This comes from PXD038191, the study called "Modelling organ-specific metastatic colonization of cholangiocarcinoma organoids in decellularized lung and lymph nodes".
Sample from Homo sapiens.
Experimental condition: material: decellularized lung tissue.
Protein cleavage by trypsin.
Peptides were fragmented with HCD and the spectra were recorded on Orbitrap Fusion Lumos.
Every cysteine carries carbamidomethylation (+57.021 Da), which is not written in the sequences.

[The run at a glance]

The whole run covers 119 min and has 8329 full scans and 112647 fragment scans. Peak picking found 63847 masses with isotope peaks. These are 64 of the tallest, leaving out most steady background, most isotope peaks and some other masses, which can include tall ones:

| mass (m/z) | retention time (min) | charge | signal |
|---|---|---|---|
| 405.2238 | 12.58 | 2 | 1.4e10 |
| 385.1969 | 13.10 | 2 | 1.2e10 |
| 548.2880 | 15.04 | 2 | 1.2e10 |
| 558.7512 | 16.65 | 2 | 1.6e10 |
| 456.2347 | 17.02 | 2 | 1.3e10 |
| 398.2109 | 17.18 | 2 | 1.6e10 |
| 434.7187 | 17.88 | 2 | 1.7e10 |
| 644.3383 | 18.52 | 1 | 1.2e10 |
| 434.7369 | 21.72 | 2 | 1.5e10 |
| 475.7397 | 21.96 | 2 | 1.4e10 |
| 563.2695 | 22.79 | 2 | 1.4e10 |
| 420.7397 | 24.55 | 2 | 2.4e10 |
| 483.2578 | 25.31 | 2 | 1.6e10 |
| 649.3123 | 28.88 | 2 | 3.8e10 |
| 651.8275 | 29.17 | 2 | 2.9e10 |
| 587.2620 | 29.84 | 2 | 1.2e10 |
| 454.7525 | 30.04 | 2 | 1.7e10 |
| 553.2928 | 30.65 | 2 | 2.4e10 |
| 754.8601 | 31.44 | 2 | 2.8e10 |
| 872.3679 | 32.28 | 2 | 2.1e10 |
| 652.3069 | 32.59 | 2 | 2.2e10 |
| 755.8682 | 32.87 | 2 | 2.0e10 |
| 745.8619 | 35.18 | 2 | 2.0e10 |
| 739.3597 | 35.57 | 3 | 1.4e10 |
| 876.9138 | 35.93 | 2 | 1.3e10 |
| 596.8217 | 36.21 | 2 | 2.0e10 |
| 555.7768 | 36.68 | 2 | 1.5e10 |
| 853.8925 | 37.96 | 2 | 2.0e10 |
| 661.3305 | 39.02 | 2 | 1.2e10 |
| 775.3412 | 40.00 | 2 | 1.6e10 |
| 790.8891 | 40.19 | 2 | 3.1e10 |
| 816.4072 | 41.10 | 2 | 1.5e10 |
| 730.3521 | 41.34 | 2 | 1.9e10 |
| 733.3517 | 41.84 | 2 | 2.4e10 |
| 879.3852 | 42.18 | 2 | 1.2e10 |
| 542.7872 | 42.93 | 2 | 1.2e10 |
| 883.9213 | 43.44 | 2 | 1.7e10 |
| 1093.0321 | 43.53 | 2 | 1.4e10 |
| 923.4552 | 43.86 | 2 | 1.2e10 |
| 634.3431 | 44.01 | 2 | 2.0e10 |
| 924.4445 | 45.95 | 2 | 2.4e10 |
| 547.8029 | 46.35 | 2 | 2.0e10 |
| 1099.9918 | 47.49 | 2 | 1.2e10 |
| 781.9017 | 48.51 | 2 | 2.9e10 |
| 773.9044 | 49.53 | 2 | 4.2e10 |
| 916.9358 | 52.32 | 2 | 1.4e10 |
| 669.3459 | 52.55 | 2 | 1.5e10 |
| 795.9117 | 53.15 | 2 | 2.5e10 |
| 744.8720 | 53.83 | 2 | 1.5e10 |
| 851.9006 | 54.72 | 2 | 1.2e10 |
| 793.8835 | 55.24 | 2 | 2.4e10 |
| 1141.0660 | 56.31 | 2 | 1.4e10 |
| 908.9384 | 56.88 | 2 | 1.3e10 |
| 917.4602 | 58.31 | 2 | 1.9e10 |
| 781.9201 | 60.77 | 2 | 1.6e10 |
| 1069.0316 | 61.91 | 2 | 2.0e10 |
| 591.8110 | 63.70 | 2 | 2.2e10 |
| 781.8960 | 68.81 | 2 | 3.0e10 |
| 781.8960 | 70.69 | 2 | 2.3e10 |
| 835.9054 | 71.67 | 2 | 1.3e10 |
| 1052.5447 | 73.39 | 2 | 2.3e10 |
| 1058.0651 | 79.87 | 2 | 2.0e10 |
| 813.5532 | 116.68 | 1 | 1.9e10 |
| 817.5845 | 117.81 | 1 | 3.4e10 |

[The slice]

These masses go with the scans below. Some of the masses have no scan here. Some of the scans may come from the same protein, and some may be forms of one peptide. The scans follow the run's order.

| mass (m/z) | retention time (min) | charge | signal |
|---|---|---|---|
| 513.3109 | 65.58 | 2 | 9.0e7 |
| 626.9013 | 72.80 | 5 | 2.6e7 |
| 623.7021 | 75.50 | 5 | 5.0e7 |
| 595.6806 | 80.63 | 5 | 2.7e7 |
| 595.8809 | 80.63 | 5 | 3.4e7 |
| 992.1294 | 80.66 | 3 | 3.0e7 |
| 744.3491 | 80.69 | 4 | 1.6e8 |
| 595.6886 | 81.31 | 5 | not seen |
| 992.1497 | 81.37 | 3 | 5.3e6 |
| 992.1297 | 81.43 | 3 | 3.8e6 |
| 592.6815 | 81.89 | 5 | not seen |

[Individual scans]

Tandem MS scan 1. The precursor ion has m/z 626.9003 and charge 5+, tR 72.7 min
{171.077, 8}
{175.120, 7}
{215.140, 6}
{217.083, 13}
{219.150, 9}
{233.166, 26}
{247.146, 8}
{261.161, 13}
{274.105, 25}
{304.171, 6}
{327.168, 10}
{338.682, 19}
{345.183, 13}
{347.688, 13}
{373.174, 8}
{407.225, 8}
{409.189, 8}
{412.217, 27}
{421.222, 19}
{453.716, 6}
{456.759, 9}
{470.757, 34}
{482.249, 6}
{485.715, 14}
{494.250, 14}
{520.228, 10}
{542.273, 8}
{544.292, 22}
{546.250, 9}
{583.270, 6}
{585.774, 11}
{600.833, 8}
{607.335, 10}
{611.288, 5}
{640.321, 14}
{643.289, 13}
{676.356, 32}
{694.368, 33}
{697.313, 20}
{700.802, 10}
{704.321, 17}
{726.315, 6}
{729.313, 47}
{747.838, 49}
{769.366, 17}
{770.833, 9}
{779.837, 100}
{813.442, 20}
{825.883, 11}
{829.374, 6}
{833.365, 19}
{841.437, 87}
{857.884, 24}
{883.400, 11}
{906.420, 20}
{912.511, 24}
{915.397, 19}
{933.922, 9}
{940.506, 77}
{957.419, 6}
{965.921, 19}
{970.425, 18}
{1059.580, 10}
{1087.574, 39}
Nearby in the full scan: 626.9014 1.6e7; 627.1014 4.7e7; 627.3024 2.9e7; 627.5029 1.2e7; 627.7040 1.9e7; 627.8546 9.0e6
Peak assignments:
ion	m/z
y1	175.12
y3	409.19
y4	546.25
y6	704.32
y7	833.37
y8	970.43
y8²⁺	485.72
y10²⁺	585.77
y11²⁺	643.29
y12²⁺	700.80
y13²⁺	729.31
y14²⁺	779.84
y14³⁺	520.23
y15²⁺	829.37
y16²⁺	857.88
y17²⁺	915.40
y18²⁺	965.92
b4	494.25
b5	607.34
b5²⁺	304.17
b6	694.37
b6²⁺	347.69
b7	841.44
b7²⁺	421.22
b8	940.51
b8²⁺	470.76
b9	1087.57
b9²⁺	544.29
b10²⁺	600.83
y4-CH4SO	482.25
y6-CH4SO	640.32
y7-CH4SO	769.37
y8-CH4SO	906.42
y8-CH4SO²⁺	453.72
y11-CH4SO²⁺	611.29
y13-CH4SO²⁺	697.31
y14-CH4SO²⁺	747.84
y14-H2O²⁺	770.83
y16-CH4SO²⁺	825.88
y17-CH4SO²⁺	883.40
y18-CH4SO²⁺	933.92
b6-H2O	676.36
b6-H2O²⁺	338.68
b7-H2O²⁺	412.22
a7	813.44
a8	912.51
a9	1059.58
int. LT	215.14
int. TD	217.08
int. FV-CO	219.15
int. FL-CO	233.17
int. FV	247.15
int. FL	261.16
int. TDG	274.11
int. TDGV	373.17
Top hit: RHAELSFVFLTDGVTGN[Deamidated]DSLHESAHSM[Oxidation]R
Probability correct: 0.98

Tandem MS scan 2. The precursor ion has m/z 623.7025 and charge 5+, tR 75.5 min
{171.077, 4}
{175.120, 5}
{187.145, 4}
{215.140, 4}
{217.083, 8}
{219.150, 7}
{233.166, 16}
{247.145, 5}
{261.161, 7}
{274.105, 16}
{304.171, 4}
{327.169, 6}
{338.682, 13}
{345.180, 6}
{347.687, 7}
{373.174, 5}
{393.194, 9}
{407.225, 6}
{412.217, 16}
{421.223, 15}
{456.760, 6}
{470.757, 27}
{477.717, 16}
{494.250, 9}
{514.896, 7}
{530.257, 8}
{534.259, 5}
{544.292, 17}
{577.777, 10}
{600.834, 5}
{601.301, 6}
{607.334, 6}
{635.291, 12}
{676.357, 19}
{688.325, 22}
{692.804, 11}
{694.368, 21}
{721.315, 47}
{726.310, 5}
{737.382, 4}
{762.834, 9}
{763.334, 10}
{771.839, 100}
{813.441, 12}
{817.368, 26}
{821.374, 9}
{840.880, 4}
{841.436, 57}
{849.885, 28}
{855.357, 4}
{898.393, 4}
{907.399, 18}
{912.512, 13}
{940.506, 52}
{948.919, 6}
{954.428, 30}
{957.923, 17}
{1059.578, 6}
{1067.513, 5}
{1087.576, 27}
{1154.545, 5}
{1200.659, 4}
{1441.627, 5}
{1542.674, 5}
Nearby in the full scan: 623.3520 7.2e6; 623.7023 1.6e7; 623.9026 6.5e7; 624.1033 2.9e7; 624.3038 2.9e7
Relative to scan 1, this peptide measures about 15.99 Da lighter. Shared peaks include scan 1's b7, b7²⁺, b8, b8²⁺, b9, b9²⁺, b10²⁺ and y1. Shifted by that mass: scan 1's y3 to 393.19, y4 to 530.26, y6 to 688.33, y7 to 817.37, y8 to 954.43.
Peak assignments:
ion	m/z
y1	175.12
y3	393.19
y4	530.26
y6	688.33
y7	817.37
y8	954.43
y8²⁺	477.72
y9	1067.51
y9²⁺	534.26
y10	1154.55
y10²⁺	577.78
y11²⁺	635.29
y12²⁺	692.80
y13	1441.63
y13²⁺	721.32
y14	1542.67
y14²⁺	771.84
y14³⁺	514.90
y15²⁺	821.37
y16²⁺	849.89
y17²⁺	907.40
y18²⁺	957.92
b4	494.25
b5	607.33
b5²⁺	304.17
b6	694.37
b6²⁺	347.69
b7	841.44
b7²⁺	421.22
b8	940.51
b8²⁺	470.76
b9	1087.58
b9²⁺	544.29
b10	1200.66
b10²⁺	600.83
b13²⁺	737.38
y14-H2O²⁺	762.83
y16-H2O²⁺	840.88
y17-H2O²⁺	898.39
y18-H2O²⁺	948.92
b6-H2O	676.36
b6-H2O²⁺	338.68
b7-H2O²⁺	412.22
a7	813.44
a8	912.51
a9	1059.58
int. LT-CO	187.15
int. LT	215.14
int. TD	217.08
int. FV-CO	219.15
int. FL-CO	233.17
int. FV	247.15
int. FL	261.16
int. TDG	274.11
int. TDGV	373.17
y14-H2O²⁺ M+1	763.33
Top hit: RHAELSFVFLTDGVTGN[Deamidated]DSLHESAHSMR
Probability correct: 0.98

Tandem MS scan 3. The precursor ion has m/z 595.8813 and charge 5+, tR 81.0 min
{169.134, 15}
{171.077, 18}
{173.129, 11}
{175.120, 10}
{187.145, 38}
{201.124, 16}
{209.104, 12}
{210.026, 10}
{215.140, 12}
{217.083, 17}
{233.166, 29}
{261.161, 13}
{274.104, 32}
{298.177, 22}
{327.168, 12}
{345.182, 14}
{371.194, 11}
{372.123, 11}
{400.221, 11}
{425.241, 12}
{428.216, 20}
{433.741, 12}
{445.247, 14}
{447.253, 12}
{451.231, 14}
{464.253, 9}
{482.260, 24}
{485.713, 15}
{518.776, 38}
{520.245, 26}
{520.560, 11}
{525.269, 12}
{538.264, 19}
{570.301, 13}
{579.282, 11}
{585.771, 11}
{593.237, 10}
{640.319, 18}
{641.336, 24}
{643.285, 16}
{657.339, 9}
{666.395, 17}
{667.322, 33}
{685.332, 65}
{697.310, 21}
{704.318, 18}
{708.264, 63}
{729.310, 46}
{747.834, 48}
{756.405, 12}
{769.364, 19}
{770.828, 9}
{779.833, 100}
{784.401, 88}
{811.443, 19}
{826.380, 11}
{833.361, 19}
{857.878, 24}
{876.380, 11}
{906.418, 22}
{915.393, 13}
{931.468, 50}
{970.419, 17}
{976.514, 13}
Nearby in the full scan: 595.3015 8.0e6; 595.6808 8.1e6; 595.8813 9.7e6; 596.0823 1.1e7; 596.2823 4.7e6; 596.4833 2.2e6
Peak assignments:
ion	m/z
y1	175.12
y6	704.32
y7	833.36
y8	970.42
y8²⁺	485.71
y10²⁺	585.77
y11²⁺	643.29
y13²⁺	729.31
y14²⁺	779.83
y16²⁺	857.88
y17²⁺	915.39
b2	209.10
b4	451.23
b5	538.26
b6	685.33
b7	784.40
b8	931.47
y6-CH4SO	640.32
y7-CH4SO	769.36
y8-CH4SO	906.42
y13-CH4SO²⁺	697.31
y14-CH4SO²⁺	747.83
y14-H2O²⁺	770.83
b6-H2O	667.32
a6	657.34
a7	756.41
int. LS-CO	173.13
int. LT-CO	187.15
int. LS	201.12
int. LT	215.14
int. TD	217.08
int. FL-CO	233.17
int. FL	261.16
int. TDG	274.10
Top hit: HAELSFVFLTDGVTGN[Deamidated]DSLHESAHSM[Oxidation]R via the M+1 peak
Probability correct: 0.90

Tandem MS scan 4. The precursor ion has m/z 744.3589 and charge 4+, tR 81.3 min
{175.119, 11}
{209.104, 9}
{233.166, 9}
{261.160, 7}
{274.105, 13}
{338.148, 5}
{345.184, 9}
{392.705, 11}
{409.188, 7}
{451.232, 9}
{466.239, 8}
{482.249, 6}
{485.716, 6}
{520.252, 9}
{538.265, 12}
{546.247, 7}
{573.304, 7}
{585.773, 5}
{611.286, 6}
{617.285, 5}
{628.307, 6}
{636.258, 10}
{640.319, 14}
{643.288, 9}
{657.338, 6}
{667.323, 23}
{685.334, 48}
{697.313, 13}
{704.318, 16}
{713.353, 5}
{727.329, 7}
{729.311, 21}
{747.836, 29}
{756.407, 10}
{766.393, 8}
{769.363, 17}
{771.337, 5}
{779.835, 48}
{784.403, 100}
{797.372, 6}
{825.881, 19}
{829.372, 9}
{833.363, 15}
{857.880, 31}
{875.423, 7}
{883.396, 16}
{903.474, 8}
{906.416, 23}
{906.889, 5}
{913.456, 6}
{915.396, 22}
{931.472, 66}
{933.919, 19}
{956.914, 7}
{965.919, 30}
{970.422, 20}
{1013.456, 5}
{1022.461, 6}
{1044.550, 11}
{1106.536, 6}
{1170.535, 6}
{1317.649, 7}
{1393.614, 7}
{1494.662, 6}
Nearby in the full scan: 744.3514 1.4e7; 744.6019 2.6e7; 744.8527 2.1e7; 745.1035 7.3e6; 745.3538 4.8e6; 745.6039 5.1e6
Relative to scan 1, the neutral mass is about 156.06 Da lighter. The peaks in common include that scan's y10²⁺, y11²⁺, y13²⁺, y14²⁺, y15²⁺, y16²⁺, y17²⁺ and y18²⁺.
Peak assignments:
ion	m/z
y1	175.12
y3	409.19
y4	546.25
y5	617.29
y6	704.32
y7	833.36
y8	970.42
y8²⁺	485.72
y10	1170.54
y10²⁺	585.77
y11²⁺	643.29
y13²⁺	729.31
y14²⁺	779.84
y15²⁺	829.37
y16²⁺	857.88
y17²⁺	915.40
y18²⁺	965.92
y19²⁺	1022.46
b2	209.10
b3	338.15
b4	451.23
b5	538.27
b6	685.33
b7	784.40
b7²⁺	392.71
b8	931.47
b8²⁺	466.24
b9	1044.55
b10²⁺	573.30
b12	1317.65
y4-CH4SO	482.25
y6-CH4SO	640.32
y7-CH4SO	769.36
y8-CH4SO	906.42
y10-CH4SO	1106.54
y11-CH4SO²⁺	611.29
y13-CH4SO	1393.61
y13-CH4SO²⁺	697.31
y14-CH4SO	1494.66
y14-CH4SO²⁺	747.84
y15-CH4SO²⁺	797.37
y16-CH4SO²⁺	825.88
y17-CH4SO²⁺	883.40
y17-NH3²⁺	906.89
y18-CH4SO²⁺	933.92
y18-H2O²⁺	956.91
y19-H2O²⁺	1013.46
b5-H2O	520.25
b6-H2O	667.32
b7-H2O	766.39
b8-H2O	913.46
a6	657.34
a7	756.41
a8	903.47
int. FL-CO	233.17
int. FL	261.16
int. TDG	274.11
Top hit: HAELSFVFLTDGVTGN[Deamidated]DSLHESAHSM[Oxidation]R
Probability correct: 0.90

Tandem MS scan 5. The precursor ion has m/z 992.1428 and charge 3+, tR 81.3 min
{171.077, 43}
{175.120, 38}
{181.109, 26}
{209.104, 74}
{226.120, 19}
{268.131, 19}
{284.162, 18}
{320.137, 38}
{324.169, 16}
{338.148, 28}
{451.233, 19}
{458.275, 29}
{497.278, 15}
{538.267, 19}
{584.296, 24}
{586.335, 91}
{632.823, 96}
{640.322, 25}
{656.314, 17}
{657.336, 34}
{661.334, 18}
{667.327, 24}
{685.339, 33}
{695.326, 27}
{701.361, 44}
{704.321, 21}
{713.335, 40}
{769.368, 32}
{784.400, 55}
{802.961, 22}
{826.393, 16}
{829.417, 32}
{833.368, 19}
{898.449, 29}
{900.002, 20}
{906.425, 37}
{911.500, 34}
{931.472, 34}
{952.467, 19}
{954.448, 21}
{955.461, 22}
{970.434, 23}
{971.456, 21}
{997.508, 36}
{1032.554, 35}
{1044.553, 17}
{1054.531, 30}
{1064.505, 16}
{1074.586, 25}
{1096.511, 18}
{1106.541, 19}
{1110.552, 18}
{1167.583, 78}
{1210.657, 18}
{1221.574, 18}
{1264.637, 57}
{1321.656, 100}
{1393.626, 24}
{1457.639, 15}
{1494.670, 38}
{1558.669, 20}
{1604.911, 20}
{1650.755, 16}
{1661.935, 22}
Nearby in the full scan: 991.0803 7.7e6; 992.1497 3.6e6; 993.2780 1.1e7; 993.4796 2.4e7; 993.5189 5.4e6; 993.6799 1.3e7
Peak assignments:
ion	m/z
y1	175.12
y6	704.32
y7	833.37
y8	970.43
b2	209.10
b3	338.15
b4	451.23
b4²⁺	226.12
b5	538.27
b6	685.34
b7	784.40
b8	931.47
b9	1044.55
y6-CH4SO	640.32
y7-CH4SO	769.37
y8-CH4SO	906.43
y10-CH4SO	1106.54
y11-CH4SO	1221.57
b3-H2O	320.14
b6-H2O	667.33
a2	181.11
a6	657.34
Top hit: HAELSFVFLTDGVTGNDSLHESAHSM[Oxidation]R via the M+1 peak
Probability correct: 0.70
Lower-ranked matches: HAELSFVFLTDGVTGN[Deamidated]DSLHESAHSM[Oxidation]R [0.20]

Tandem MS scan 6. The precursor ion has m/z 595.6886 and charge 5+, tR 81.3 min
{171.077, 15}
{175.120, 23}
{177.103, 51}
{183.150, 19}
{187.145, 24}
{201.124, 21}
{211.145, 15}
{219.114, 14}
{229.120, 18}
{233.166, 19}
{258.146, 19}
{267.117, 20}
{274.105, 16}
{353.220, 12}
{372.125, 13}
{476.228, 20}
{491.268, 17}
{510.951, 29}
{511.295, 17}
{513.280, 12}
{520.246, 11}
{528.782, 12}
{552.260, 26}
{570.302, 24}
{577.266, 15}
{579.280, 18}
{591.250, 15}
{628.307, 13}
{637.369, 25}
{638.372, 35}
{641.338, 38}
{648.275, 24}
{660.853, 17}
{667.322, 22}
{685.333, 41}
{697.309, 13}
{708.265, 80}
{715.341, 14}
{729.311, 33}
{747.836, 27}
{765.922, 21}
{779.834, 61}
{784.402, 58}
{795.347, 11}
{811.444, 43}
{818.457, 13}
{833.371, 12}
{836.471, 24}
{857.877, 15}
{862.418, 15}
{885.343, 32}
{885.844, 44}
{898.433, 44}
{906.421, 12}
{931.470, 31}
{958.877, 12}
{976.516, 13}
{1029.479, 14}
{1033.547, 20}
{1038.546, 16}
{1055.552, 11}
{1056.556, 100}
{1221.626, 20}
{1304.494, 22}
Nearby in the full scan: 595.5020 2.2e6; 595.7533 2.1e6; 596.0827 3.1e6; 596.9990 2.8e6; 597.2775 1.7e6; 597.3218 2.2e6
The same neutral mass as scan 4, in a different charge state and at about the same time. Shared peaks include scan 4's b6, b7, b8, y1, y13²⁺, y14²⁺ and y16²⁺.
Peak assignments:
ion	m/z
y1	175.12
y13²⁺	729.31
y14²⁺	779.83
y16²⁺	857.88
b6	685.33
b7	784.40
b8	931.47
y8-CH4SO	906.42
y13-CH4SO²⁺	697.31
y14-CH4SO²⁺	747.84
b6-H2O	667.32
int. GVT	258.15
int. TDG	274.11
Top hit: HAELSFVFLTDGVTGN[Deamidated]DSLHESAHSM[Oxidation]R
Probability correct: 0.80

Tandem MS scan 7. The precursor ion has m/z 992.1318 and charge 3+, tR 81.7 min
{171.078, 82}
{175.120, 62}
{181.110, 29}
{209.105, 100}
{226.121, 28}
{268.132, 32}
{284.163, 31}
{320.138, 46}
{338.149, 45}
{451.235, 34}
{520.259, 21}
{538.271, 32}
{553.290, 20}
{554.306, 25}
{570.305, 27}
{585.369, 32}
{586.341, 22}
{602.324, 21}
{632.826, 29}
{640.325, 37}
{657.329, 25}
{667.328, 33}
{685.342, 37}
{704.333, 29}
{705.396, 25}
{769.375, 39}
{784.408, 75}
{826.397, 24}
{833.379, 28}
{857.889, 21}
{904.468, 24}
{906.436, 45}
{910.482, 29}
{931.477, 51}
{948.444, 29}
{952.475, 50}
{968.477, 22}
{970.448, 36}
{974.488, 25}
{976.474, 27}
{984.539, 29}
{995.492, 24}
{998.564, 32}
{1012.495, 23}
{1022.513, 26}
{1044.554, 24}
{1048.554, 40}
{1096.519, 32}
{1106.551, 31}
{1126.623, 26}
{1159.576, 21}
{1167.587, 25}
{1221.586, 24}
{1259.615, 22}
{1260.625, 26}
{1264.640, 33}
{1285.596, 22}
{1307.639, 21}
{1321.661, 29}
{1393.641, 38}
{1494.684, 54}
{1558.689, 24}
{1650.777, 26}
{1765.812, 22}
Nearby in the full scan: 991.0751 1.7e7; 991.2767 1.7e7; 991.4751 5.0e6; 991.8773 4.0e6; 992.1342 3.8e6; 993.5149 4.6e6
Same neutral mass as scan 4, in a different charge state and at about the same time. Shared peaks include scan 4's b6, b7, b8, b9, y1, y6, y7 and y16²⁺.
Peak assignments:
ion	m/z
y1	175.12
y6	704.33
y7	833.38
y11	1285.60
y14	1558.69
y16²⁺	857.89
b2	209.11
b3	338.15
b4	451.24
b4²⁺	226.12
b5	538.27
b6	685.34
b7	784.41
b8	931.48
b9	1044.55
b11	1260.63
y5-CH4SO	553.29
y6-CH4SO	640.33
y10-CH4SO	1106.55
b3-H2O	320.14
b5-H2O	520.26
b6-H2O	667.33
a2	181.11
Top hit: HAELSFVFLTDGVTGN[Deamidated]DSLHESAHSM[Oxidation]R
Probability correct: 0.90

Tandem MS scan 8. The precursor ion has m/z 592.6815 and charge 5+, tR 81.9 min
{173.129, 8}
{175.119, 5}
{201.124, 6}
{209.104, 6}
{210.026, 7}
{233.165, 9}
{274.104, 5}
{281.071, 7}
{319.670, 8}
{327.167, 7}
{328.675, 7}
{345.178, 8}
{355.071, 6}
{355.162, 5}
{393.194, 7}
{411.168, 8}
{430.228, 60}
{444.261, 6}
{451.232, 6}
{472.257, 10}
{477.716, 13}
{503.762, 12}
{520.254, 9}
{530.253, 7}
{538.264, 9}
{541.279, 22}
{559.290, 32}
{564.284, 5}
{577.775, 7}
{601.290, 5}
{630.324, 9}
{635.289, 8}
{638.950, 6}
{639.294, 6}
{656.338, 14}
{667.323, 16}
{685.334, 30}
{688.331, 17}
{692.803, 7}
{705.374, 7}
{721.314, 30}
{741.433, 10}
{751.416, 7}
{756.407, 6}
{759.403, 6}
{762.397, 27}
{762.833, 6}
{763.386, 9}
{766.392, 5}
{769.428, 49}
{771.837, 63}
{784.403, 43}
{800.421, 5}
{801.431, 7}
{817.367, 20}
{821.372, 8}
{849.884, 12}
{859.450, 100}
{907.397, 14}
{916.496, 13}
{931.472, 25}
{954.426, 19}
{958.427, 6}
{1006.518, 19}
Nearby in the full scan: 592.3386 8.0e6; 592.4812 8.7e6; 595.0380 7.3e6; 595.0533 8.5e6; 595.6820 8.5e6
Peak assignments:
ion	m/z
y1	175.12
y3	393.19
y4	530.25
y5	601.29
y7	817.37
y8	954.43
y8²⁺	477.72
y10²⁺	577.78
y11²⁺	635.29
y12²⁺	692.80
y13²⁺	721.31
y14²⁺	771.84
y15²⁺	821.37
y16²⁺	849.88
y17²⁺	907.40
y18³⁺	638.95
b2	209.10
b4	451.23
b5	538.26
b6	685.33
b7	784.40
b8	931.47
y14-H2O²⁺	762.83
b5-H2O	520.25
b6-H2O	667.32
b7-H2O	766.39
a7	756.41
int. LS-CO	173.13
int. LS	201.12
int. TDG	274.10
Top hit: HAELSFVFLTDGVTGN[Deamidated]DSLHESAHSMR via the M+1 peak
Probability correct: 0.90

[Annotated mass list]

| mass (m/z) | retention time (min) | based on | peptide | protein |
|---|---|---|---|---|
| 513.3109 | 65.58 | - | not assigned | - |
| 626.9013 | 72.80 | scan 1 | RHAELSFVFLTDGVTGN[Deamidated]DSLHESAHSM[Oxidation]R | COL6A2 |
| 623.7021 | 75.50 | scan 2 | RHAELSFVFLTDGVTGN[Deamidated]DSLHESAHSMR | COL6A2 |
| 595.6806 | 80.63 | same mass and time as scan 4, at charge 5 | HAELSFVFLTDGVTGN[Deamidated]DSLHESAHSM[Oxidation]R | COL6A2 |
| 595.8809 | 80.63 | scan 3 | HAELSFVFLTDGVTGN[Deamidated]DSLHESAHSM[Oxidation]R via the M+1 peak | COL6A2 |
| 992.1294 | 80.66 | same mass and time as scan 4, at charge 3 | HAELSFVFLTDGVTGN[Deamidated]DSLHESAHSM[Oxidation]R | COL6A2 |
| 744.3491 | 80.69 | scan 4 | HAELSFVFLTDGVTGN[Deamidated]DSLHESAHSM[Oxidation]R | COL6A2 |
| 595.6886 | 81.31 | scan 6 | HAELSFVFLTDGVTGN[Deamidated]DSLHESAHSM[Oxidation]R (uncertain) | COL6A2, if the peptide is right |
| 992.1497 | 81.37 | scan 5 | HAELSFVFLTDGVTGNDSLHESAHSM[Oxidation]R via the M+1 peak (uncertain) | COL6A2 |
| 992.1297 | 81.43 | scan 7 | HAELSFVFLTDGVTGN[Deamidated]DSLHESAHSM[Oxidation]R | COL6A2 |
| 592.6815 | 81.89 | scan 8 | HAELSFVFLTDGVTGN[Deamidated]DSLHESAHSMR via the M+1 peak | COL6A2 |

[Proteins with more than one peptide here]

- Scans 1, 2, 3, 4, 5, 7 and 8: 2 peptides of Collagen alpha-2(VI) chain (COL6A2, P12110). These scans cover residues 938-965 of its 1019 residues. Scan 6 may belong here too.